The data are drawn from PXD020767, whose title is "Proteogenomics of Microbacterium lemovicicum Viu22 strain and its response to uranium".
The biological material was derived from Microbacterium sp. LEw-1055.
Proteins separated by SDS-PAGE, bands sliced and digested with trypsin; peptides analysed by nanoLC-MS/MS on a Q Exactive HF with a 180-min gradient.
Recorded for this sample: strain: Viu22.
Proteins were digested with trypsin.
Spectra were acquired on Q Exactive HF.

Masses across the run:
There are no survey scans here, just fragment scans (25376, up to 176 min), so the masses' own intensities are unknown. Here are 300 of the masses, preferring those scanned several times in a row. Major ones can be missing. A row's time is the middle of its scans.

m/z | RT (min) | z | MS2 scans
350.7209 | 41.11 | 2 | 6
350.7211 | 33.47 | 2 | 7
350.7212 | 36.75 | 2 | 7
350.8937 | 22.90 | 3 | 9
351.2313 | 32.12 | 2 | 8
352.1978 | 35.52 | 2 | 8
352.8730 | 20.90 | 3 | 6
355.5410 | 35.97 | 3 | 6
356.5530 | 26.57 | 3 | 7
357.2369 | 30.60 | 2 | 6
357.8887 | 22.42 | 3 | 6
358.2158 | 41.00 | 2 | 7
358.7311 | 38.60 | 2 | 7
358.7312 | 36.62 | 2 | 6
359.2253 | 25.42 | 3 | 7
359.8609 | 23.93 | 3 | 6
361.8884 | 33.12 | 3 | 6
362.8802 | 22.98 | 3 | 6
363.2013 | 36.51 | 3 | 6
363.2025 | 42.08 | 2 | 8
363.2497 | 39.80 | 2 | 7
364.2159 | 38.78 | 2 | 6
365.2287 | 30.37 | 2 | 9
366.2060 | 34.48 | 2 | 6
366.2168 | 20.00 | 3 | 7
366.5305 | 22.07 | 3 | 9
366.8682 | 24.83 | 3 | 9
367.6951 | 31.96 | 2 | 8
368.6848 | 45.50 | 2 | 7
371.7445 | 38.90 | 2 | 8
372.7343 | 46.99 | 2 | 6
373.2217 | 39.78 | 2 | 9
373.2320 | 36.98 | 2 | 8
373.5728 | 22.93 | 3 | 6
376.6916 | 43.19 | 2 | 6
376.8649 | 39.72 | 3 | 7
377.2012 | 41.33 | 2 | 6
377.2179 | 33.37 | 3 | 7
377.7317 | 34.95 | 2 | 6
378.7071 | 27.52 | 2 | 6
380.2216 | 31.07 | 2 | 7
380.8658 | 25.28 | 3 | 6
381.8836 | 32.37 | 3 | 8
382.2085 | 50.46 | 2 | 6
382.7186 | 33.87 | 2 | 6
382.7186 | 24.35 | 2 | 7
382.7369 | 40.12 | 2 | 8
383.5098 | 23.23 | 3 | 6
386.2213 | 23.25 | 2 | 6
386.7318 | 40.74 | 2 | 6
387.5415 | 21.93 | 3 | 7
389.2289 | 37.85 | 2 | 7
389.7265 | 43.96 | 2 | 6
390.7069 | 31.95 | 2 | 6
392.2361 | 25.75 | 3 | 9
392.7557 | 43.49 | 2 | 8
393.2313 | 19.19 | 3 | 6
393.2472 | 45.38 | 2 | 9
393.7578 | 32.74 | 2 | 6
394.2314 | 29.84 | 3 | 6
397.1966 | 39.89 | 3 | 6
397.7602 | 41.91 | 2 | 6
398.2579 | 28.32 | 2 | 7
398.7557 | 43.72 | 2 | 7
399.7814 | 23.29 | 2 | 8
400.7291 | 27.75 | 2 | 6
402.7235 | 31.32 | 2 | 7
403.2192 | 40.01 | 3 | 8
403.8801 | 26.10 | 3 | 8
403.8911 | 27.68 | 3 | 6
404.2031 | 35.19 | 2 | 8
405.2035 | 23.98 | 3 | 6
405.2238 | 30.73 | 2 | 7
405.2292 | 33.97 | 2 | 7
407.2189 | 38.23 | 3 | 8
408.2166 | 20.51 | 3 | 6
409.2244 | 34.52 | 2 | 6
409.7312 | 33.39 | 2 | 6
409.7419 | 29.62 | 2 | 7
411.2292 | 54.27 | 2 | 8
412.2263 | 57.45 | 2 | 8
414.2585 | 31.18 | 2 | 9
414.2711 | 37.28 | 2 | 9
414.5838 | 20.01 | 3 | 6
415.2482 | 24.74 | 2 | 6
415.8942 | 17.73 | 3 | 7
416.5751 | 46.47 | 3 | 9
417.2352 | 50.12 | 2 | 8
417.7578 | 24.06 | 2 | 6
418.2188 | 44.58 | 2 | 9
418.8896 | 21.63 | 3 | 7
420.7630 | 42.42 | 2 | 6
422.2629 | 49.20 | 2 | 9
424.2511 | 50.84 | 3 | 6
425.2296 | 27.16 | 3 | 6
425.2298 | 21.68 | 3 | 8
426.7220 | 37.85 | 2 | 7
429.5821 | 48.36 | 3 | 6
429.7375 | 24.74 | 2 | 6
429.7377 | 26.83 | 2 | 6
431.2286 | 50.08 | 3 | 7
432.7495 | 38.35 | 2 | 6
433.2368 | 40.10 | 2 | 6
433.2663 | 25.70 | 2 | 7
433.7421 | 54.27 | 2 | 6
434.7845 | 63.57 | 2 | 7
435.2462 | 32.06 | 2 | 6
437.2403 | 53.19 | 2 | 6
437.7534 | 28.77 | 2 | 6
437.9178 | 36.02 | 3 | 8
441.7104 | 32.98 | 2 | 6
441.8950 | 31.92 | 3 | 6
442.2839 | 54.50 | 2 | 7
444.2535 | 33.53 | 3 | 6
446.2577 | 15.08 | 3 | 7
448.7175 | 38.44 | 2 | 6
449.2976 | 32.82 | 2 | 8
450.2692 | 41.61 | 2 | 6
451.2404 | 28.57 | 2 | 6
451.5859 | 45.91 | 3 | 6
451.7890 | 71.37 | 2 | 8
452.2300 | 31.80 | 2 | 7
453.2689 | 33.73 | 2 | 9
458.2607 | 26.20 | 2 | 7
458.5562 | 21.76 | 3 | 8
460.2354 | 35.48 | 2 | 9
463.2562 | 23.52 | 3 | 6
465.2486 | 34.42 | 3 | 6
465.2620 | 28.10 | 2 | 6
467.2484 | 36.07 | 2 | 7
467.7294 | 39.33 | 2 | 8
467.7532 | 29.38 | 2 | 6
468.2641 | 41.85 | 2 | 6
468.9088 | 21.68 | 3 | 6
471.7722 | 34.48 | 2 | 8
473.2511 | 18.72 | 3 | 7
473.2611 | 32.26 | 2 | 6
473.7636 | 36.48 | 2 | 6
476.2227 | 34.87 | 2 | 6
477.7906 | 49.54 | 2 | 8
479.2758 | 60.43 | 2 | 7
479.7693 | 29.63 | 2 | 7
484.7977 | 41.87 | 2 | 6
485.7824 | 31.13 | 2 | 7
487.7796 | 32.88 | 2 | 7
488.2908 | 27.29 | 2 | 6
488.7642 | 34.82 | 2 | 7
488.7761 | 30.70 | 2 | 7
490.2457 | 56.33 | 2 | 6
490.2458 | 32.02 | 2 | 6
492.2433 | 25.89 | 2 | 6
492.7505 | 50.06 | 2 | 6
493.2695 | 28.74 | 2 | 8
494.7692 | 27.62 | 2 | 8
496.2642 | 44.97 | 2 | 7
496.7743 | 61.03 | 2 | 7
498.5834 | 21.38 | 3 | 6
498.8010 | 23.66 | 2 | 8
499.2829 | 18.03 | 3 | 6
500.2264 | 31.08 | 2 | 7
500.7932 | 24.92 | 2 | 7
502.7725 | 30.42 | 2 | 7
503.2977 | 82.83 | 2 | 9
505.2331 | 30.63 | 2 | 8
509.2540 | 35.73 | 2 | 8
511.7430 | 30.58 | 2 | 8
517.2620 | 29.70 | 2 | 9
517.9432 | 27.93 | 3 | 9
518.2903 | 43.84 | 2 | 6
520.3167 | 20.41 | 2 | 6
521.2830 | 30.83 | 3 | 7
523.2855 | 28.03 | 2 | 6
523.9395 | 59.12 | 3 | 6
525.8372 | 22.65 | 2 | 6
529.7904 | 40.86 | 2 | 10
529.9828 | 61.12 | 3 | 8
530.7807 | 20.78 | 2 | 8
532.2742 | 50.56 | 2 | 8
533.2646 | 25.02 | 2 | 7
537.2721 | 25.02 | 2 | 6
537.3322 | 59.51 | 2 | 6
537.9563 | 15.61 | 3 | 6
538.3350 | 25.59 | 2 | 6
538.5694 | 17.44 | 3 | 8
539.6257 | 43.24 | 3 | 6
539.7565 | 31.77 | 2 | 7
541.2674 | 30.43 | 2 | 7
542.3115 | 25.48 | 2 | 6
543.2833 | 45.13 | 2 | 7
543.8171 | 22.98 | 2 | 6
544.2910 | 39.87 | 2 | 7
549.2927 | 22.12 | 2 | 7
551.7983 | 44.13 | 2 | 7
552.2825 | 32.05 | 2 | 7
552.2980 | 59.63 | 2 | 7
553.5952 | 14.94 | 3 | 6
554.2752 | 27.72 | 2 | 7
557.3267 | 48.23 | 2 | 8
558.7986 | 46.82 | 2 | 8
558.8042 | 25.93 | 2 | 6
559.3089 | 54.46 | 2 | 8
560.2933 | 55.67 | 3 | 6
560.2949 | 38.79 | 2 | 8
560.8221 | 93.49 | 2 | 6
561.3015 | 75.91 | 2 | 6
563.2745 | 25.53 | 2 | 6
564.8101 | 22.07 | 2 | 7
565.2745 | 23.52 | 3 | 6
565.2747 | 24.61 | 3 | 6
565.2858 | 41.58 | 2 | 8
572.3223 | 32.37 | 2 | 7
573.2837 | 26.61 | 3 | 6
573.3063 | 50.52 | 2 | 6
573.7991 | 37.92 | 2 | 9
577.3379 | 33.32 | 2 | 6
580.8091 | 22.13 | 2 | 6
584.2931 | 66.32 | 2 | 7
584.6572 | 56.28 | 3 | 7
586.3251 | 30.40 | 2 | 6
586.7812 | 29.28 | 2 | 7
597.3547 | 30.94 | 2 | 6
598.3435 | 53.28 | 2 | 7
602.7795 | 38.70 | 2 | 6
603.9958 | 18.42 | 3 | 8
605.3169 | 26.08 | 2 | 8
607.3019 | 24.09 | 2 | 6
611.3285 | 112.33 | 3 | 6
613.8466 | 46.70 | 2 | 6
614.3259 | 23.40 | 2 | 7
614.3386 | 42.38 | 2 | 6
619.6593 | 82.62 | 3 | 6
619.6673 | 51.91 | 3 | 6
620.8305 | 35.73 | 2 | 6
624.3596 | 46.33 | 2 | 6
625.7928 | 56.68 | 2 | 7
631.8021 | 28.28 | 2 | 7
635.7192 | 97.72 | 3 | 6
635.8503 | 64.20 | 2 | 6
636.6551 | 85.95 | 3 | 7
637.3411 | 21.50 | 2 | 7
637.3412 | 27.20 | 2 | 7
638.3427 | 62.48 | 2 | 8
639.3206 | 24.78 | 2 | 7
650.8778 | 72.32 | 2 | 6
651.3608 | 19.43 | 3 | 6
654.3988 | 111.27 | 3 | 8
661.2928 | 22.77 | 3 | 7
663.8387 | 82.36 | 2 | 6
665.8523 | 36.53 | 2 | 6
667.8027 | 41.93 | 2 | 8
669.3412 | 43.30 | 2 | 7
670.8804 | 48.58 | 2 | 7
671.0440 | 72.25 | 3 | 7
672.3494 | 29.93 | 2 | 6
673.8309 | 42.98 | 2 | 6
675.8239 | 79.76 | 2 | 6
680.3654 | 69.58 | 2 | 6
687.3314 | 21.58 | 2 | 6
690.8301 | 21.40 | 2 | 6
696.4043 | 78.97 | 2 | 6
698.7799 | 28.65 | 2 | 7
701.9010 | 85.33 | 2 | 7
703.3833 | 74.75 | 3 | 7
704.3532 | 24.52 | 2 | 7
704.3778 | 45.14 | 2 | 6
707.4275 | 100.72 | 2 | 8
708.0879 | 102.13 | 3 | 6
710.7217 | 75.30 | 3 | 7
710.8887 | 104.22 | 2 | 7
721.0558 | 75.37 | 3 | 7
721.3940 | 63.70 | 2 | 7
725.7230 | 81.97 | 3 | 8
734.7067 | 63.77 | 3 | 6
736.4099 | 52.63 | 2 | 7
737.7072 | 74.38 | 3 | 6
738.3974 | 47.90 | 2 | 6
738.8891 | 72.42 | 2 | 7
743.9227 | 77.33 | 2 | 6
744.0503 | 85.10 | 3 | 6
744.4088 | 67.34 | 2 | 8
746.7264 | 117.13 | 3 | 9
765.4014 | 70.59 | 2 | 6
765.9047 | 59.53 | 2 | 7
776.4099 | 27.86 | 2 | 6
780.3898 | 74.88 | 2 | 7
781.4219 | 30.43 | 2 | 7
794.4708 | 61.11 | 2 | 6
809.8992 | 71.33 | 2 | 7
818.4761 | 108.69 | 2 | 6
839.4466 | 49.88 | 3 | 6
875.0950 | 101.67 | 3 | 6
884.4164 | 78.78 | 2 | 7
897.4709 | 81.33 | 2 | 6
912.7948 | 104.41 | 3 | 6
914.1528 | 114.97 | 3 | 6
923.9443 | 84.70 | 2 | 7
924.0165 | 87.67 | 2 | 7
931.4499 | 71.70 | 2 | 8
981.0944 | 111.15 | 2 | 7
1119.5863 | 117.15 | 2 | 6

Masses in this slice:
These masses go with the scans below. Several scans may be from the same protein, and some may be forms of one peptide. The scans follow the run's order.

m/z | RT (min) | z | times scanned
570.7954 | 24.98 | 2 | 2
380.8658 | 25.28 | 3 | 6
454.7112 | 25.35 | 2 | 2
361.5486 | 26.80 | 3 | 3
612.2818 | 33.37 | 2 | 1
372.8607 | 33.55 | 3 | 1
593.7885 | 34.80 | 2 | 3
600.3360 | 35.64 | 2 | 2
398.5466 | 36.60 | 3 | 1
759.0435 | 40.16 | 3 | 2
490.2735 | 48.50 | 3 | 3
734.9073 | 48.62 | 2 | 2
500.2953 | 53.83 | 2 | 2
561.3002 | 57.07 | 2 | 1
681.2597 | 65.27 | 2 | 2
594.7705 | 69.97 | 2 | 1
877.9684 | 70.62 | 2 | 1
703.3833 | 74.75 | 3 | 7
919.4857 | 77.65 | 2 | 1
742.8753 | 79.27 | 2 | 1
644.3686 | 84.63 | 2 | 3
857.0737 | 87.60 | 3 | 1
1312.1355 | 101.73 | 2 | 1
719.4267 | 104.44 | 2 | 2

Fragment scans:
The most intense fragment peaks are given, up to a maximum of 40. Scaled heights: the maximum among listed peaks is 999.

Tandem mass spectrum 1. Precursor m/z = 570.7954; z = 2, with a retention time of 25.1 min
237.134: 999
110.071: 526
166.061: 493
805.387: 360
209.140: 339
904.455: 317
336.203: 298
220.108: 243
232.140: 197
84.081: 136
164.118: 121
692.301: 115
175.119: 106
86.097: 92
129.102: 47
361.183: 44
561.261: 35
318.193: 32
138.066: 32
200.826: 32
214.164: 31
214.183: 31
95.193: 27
Best match: VHVIMAEEGR
Conf.: 99%
Not ruled out: none close
Explained peaks: 86.097 Imm-L/I, 110.071 Imm-H, 175.119 y1, 209.140 a2, 232.140 y2, 237.134 b2, 318.193 b3-H2O, 336.203 b3, 361.183 y3, 561.261 y5, 692.301 y6, 805.387 y7, 904.455 y8

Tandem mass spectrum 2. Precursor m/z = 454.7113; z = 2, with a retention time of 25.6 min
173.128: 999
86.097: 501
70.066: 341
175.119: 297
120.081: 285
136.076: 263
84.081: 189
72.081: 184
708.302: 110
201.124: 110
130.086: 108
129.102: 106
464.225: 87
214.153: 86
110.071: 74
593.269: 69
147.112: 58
Best match: SLDEMASR
Conf.: 98%
Not ruled out: none close
Explained peaks: 86.097 Imm-L/I, 173.128 a2, 175.119 y1, 201.124 b2, 464.225 y4, 593.269 y5, 708.302 y6

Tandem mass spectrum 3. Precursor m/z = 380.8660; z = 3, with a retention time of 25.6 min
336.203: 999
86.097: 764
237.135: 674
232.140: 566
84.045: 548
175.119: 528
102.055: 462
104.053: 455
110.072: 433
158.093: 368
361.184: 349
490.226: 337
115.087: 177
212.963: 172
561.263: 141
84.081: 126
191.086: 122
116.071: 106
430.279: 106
Same neutral mass as scan 1, at another charge and at about the same time. Shared peaks include that scan's b2, b3, y1, y2, y3 and y5.
Best match: VHVIMAEEGR
Conf.: 99%
Not ruled out: none close
Explained peaks: 84.045 Imm-E-H2O, 86.097 Imm-L/I, 102.055 Imm-E, 104.053 Imm-M, 110.072 Imm-H, 158.093 y1-NH3, 175.119 y1, 232.140 y2, 237.135 b2, 336.203 b3, 361.184 y3, 490.226 y4, 561.263 y5

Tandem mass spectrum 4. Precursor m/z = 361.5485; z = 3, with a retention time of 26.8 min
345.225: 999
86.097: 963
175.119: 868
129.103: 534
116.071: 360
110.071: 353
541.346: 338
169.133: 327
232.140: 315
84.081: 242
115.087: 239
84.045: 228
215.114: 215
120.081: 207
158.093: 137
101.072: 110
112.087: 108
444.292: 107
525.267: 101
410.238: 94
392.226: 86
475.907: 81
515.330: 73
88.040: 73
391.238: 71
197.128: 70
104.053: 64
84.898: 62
Best match: QGKLDPVIGR
Conf.: 99%
Not ruled out: none close
From: ATP-dependent chaperone ClpB (DC432_03450, A0A2T7WW17, Microbacterium testaceum)
Explained peaks: 84.045 Imm-Q-NH3, 84.081 Imm-K-NH3, 86.097 Imm-L/I, 88.040 Imm-D, 101.072 a1, 112.087 Imm-R-NH3, 158.093 a2, 169.133 internal-PV-CO, 175.119 y1, 197.128 internal-PV, 215.114 y2-NH3, 232.140 y2, 345.225 y3, 410.238 b4-NH3, 444.292 y4, 525.267 b5-NH3, 541.346 y5

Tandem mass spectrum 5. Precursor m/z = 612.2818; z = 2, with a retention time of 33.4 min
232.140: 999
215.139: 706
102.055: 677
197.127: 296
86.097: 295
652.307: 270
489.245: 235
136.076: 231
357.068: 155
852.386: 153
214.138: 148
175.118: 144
Best match: ELEEAYAADGR
Conf.: 99%
Not ruled out: none close
Explained peaks: 86.097 Imm-L/I, 102.055 a1, 136.076 Imm-Y, 175.118 y1, 215.139 a2, 232.140 y2, 489.245 y5, 652.307 y6, 852.386 y8

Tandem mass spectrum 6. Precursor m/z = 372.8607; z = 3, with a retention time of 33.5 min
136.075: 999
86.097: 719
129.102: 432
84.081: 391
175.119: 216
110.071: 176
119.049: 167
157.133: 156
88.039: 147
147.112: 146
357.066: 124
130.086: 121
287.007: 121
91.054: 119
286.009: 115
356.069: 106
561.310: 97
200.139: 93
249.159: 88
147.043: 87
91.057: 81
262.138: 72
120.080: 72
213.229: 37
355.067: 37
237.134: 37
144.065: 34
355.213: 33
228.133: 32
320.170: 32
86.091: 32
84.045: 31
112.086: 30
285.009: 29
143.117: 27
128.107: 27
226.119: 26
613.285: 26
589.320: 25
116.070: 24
Best match: unknown

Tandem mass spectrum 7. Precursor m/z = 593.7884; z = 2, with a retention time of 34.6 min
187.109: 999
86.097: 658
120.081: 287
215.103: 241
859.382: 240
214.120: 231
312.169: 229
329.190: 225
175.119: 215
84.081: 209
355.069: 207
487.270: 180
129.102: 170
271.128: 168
Best match: DVLDEQSAPGR
Conf.: 99%
Not ruled out: none close
Explained peaks: 86.097 Imm-L/I, 175.119 y1, 187.109 a2, 215.103 b2, 312.169 y3-NH3, 329.190 y3, 487.270 y5, 859.382 y8

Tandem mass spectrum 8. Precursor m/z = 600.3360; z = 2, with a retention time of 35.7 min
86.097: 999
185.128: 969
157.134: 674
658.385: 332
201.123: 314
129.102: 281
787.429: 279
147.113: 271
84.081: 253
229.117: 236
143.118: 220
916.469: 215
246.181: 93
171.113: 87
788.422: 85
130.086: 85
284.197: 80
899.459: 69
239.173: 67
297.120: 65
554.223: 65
Best match: LAVEEGQQVVK
Conf.: 99%
Not ruled out: none close
Explained peaks: 84.081 Imm-K-NH3, 86.097 Imm-L/I, 129.102 y1-H2O, 130.086 y1-NH3, 143.118 internal-AV-CO, 147.113 y1, 157.134 a2, 171.113 internal-AV, 185.128 b2, 201.123 internal-VE-CO, 229.117 internal-VE, 246.181 y2, 284.197 b3, 658.385 y6, 787.429 y7, 916.469 y8

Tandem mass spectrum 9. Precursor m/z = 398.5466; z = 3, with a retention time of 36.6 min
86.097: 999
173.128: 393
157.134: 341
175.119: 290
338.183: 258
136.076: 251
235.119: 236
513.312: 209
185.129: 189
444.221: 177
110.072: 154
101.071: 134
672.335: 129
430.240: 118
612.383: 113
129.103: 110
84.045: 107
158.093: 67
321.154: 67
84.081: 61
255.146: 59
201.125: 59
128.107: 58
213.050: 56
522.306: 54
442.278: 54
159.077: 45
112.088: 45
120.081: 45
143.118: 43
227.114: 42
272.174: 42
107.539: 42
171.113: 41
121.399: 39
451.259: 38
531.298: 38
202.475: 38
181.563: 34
Best match: SRAELDAIYR
Conf.: 99%
Not ruled out: none close
From: Sulfurtransferase (NMQ05_08525, A0ACD4BAV4, Microbacterium maritypicum)
Explained peaks: 84.045 Imm-E-H2O, 86.097 Imm-L/I, 112.088 Imm-R-NH3, 136.076 Imm-Y, 157.134 internal-AI-CO, 158.093 b3²⁺, 175.119 y1, 185.129 internal-AI, 227.114 b2-NH3, 321.154 y2-NH3, 338.183 y2, 444.221 b4, 522.306 y4, 672.335 b6

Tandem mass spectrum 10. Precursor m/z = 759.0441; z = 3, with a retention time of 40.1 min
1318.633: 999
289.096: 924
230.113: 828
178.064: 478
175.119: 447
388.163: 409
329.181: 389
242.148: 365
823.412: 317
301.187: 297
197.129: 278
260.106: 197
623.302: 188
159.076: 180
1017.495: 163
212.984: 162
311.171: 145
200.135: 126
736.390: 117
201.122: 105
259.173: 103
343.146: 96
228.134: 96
Best match: AAVC[Carbamidomethyl]QVTGAVPGFGHSISHSHR
Conf.: 90%
Not ruled out: none close
Explained peaks: 175.119 y1, 228.134 internal-GAV, 230.113 internal-TGA, 242.148 b3, 311.171 internal-QVT-H2O, 329.181 internal-QVT, 388.163 internal-VC[Carbamidomethyl]Q, 623.302 y5, 736.390 y6, 823.412 y7, 1017.495 y9, 1318.633 y12

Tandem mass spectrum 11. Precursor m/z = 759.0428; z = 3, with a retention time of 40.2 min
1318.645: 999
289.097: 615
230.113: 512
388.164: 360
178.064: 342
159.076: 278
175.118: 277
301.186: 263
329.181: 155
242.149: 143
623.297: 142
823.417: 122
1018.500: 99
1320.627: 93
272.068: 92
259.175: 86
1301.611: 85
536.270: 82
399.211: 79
The same precursor as scan 10 and at about the same time. The peaks in common include that scan's b3, y1, y5, y7 and y12.
Best match: AAVC[Carbamidomethyl]QVTGAVPGFGHSISHSHR
Conf.: 90%
Not ruled out: none close
Explained peaks: 159.076 internal-TG, 175.118 y1, 230.113 internal-TGA, 242.149 b3, 289.097 internal-C[Carbamidomethyl]Q, 329.181 internal-QVT, 388.164 internal-VC[Carbamidomethyl]Q, 399.211 y3, 536.270 y4, 623.297 y5, 823.417 y7, 1301.611 y12-NH3, 1318.645 y12

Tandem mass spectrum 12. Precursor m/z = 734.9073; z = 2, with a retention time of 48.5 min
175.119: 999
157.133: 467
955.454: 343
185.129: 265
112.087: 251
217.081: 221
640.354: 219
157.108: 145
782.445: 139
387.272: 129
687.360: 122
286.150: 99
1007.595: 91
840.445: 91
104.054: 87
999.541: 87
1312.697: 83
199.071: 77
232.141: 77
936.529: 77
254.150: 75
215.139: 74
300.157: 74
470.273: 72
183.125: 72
Best match: RALELQAPGVMQR
Conf.: 90%
Not ruled out: none close
From: ATP synthase subunit alpha (atpA, A0A147ESU5, Microbacterium testaceum)
Explained peaks: 104.054 Imm-M, 112.087 Imm-R-NH3, 157.108 y1-H2O, 175.119 y1, 254.150 internal-PGV, 286.150 y2-NH3, 470.273 b4, 687.360 y6, 782.445 b7, 936.529 b9, 999.541 y9, 1312.697 y12

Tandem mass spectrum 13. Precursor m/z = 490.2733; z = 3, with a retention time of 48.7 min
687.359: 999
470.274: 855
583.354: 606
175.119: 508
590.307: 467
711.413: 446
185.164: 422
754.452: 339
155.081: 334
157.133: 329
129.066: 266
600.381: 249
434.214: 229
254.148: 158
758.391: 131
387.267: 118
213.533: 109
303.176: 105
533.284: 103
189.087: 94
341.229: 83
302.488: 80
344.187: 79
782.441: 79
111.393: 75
The same neutral mass as scan 12, in a different charge state and at about the same time. The peaks in common include that scan's b4, b7, y1 and y6.
Best match: RALELQAPGVMQR
Conf.: 99%
Not ruled out: none close
From: ATP synthase subunit alpha (atpA, A0A147ESU5, Microbacterium testaceum)
Explained peaks: 155.081 internal-PG, 175.119 y1, 254.148 internal-PGV, 303.176 y2, 341.229 b3, 344.187 y6²⁺, 434.214 y3, 470.274 b4, 533.284 y4, 583.354 b5, 590.307 y5, 687.359 y6, 711.413 b6, 754.452 a7, 758.391 y7, 782.441 b7

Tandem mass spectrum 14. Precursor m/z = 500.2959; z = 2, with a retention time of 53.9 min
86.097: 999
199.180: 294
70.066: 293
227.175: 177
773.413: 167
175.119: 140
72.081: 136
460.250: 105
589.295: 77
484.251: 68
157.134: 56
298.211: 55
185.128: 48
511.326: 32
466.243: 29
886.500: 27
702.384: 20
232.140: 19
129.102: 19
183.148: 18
Best match: ILAIEGVER
Conf.: 99%
Not ruled out: none close
From: AsnC family transcriptional regulator (MTE01_17390, A0A4Y3QKI4, Microbacterium testaceum)
Explained peaks: 72.081 Imm-V, 86.097 Imm-L/I, 157.134 internal-LA-CO, 175.119 y1, 185.128 internal-LA, 199.180 a2, 227.175 b2, 298.211 b3, 460.250 y4, 589.295 y5, 702.384 y6, 773.413 y7, 886.500 y8

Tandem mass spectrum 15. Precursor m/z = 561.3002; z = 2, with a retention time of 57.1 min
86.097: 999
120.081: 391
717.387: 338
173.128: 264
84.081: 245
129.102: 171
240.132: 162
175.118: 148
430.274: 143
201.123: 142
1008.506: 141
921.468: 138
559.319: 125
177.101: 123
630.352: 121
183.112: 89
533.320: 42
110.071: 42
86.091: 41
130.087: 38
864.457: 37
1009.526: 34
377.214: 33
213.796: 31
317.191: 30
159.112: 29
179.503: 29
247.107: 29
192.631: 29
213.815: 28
Best match: LSGFSAELAAR
Conf.: 99%
Not ruled out: none close
Explained peaks: 86.097 Imm-L/I, 120.081 Imm-F, 173.128 a2, 175.118 y1, 183.112 b2-H2O, 201.123 b2, 240.132 b3-H2O, 317.191 y3, 430.274 y4, 559.319 y5, 630.352 y6, 717.387 y7, 864.457 y8, 921.468 y9, 1008.506 y10

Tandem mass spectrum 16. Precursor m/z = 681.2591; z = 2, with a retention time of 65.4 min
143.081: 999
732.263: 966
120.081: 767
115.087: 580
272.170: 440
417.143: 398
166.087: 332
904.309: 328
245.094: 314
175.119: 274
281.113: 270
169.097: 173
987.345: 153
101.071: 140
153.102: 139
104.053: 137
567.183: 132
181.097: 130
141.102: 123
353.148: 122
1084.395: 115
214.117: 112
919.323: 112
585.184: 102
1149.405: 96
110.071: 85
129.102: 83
Best match: unknown

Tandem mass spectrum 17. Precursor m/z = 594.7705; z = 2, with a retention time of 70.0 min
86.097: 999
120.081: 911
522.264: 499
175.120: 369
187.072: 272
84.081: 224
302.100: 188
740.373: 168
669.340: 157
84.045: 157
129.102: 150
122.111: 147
Best match: ADDFAFPSYR
Conf.: 99%
Not ruled out: none close
Explained peaks: 120.081 Imm-F, 175.120 y1, 187.072 b2, 302.100 b3, 522.264 y4, 669.340 y5, 740.373 y6

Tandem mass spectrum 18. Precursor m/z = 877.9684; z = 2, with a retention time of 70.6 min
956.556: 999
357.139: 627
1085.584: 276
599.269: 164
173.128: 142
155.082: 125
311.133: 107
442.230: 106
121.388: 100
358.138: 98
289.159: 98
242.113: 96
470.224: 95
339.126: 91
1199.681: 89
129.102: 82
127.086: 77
Best match: SLPGSDIEPGTTVLVNR
Conf.: 90%
Not ruled out: none close
Explained peaks: 127.086 internal-PG-CO, 155.082 internal-PG, 173.128 a2, 242.113 internal-PGS, 289.159 y2, 357.139 internal-PGSD, 442.230 b5, 470.224 internal-PGSDI, 599.269 internal-PGSDIE, 956.556 y9, 1085.584 y10

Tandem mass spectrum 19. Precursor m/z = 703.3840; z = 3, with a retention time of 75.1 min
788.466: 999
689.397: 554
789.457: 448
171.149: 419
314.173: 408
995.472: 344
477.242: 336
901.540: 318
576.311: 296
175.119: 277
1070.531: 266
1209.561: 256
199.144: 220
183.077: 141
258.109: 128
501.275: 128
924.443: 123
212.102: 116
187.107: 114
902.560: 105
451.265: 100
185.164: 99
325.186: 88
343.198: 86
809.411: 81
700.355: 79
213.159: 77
Best match: EAGIKVEDIDHIVLVGGSTR
Conf.: 90%
Not ruled out: none close
Explained peaks: 175.119 y1, 183.077 b2-H2O, 185.164 internal-IV-CO, 213.159 internal-IV, 258.109 b3, 477.242 y5, 576.311 y6, 689.397 y7, 788.466 y8, 901.540 y9, 1070.531 b10

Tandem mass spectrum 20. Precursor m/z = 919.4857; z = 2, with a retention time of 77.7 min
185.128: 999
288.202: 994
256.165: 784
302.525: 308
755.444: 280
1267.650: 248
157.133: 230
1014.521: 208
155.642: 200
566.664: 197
Best match: IAAISDGPVGSDAPAIDLR
Conf.: 90%
Not ruled out: none close
Explained peaks: 157.133 a2, 185.128 b2, 256.165 b3, 288.202 y2, 755.444 y7, 1014.521 y10, 1267.650 y13

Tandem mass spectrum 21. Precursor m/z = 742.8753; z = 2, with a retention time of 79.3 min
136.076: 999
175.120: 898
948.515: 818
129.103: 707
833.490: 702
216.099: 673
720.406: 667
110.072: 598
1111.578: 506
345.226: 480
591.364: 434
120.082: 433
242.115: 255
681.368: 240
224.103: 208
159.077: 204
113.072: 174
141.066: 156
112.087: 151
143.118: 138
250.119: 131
Best match: GTTNYDIEFVGIR
Conf.: 99%
Not ruled out: none close
From: ATP-dependent 6-phosphofructokinase (pfkA, A0A147F7V4, Microbacterium testaceum)
Explained peaks: 112.087 Imm-R-NH3, 120.082 Imm-F, 136.076 Imm-Y, 141.066 b2-H2O, 159.077 b2, 175.120 y1, 216.099 internal-TN, 242.115 b3-H2O, 345.226 y3, 591.364 y5, 720.406 y6, 833.490 y7, 948.515 y8, 1111.578 y9

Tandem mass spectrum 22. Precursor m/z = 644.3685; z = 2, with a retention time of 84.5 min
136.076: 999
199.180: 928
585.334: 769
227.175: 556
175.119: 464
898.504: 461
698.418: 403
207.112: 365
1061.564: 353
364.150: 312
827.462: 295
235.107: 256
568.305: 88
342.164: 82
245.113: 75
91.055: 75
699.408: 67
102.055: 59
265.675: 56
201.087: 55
Best match: LLYAEIPALER
Conf.: 99%
Not ruled out: none close
From: ATP-dependent chaperone ClpB (DC432_03450, A0A2T7WW17, Microbacterium testaceum)
Explained peaks: 102.055 Imm-E, 136.076 Imm-Y, 175.119 y1, 199.180 a2, 201.087 internal-AE, 207.112 internal-YA-CO, 227.175 b2, 235.107 internal-YA, 364.150 internal-YAE, 568.305 y5-NH3, 585.334 y5, 698.418 y6, 827.462 y7, 898.504 y8, 1061.564 y9

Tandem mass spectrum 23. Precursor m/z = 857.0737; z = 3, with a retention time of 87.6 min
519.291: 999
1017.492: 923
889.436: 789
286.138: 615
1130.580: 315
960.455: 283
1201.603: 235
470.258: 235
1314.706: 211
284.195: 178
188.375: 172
Best match: GALEDAGAM[Oxidation]EYTTIVAAPASDPAGFK
Conf.: 60%
Not ruled out: none close
From: ATP synthase subunit alpha (atpA, A0A147ESU5, Microbacterium testaceum), if the peptide is right
Explained peaks: 284.195 internal-IVA, 519.291 y5, 889.436 y9, 1130.580 y12

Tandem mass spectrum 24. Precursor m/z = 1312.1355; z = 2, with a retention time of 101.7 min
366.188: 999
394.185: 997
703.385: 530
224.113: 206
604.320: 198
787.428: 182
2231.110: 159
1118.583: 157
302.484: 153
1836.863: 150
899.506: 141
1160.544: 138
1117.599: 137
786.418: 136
Best match: AANHPLVTLAETMDEGADKAAELANA
Conf.: 60%
Not ruled out: none close
Explained peaks: 366.188 a4, 394.185 b4, 604.320 b6, 703.385 b7, 786.418 b8-H2O, 787.428 y8, 899.506 b9-H2O, 1117.599 b11, 1836.863 b18

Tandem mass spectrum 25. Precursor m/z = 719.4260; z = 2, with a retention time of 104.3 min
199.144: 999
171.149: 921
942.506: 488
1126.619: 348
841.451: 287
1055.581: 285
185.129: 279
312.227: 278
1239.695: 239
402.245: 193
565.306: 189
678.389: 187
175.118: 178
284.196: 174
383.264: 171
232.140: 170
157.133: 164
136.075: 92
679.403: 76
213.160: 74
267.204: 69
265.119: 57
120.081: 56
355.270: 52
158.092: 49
Best match: VVIALTYIYGIGR
Conf.: 99%
Not ruled out: none close
Explained peaks: 136.075 Imm-Y, 157.133 internal-IA-CO, 158.092 y1-NH3, 171.149 a2, 175.118 y1, 185.129 internal-IA, 199.144 b2, 213.160 internal-VI, 232.140 y2, 265.119 internal-TY, 284.196 internal-VIA, 312.227 b3, 355.270 a4, 383.264 b4, 402.245 y4, 565.306 y5, 678.389 y6, 841.451 y7, 942.506 y8, 1055.581 y9, 1126.619 y10, 1239.695 y11

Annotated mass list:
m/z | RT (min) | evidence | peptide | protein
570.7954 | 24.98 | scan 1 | VHVIMAEEGR | -
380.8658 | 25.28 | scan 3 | VHVIMAEEGR | -
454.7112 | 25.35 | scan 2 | SLDEMASR | -
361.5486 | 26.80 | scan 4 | QGKLDPVIGR | ATP-dependent chaperone ClpB (A0A2T7WW17)
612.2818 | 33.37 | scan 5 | ELEEAYAADGR | -
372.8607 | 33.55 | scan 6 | unassigned | -
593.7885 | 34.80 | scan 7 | DVLDEQSAPGR | -
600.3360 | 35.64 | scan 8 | LAVEEGQQVVK | -
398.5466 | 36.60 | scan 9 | SRAELDAIYR | Sulfurtransferase (A0ACD4BAV4)
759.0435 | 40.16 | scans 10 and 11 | AAVC[Carbamidomethyl]QVTGAVPGFGHSISHSHR | -
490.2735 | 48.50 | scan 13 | RALELQAPGVMQR | atpA
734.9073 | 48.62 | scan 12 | RALELQAPGVMQR | atpA
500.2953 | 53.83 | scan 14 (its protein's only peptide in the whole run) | ILAIEGVER | AsnC family transcriptional regulator (A0A4Y3QKI4) (rests on one peptide)
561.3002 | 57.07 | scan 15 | LSGFSAELAAR | -
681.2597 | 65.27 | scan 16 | unassigned | -
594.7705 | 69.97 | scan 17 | ADDFAFPSYR | -
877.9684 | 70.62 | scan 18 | SLPGSDIEPGTTVLVNR | -
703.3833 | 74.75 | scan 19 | EAGIKVEDIDHIVLVGGSTR | -
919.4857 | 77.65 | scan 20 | IAAISDGPVGSDAPAIDLR | -
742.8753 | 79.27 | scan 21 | GTTNYDIEFVGIR | pfkA
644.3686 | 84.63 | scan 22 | LLYAEIPALER | ATP-dependent chaperone ClpB (A0A2T7WW17)
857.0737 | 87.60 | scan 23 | GALEDAGAM[Oxidation]EYTTIVAAPASDPAGFK (uncertain) | atpA, if the peptide is right
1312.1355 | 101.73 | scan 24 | AANHPLVTLAETMDEGADKAAELANA (uncertain) | -
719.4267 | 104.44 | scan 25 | VVIALTYIYGIGR | -

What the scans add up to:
- Scans 4 and 22: 2 peptides of ATP-dependent chaperone ClpB (DC432_03450, A0A2T7WW17, Microbacterium testaceum). These scans cover residues 29-38 and 356-366 of its 732 residues.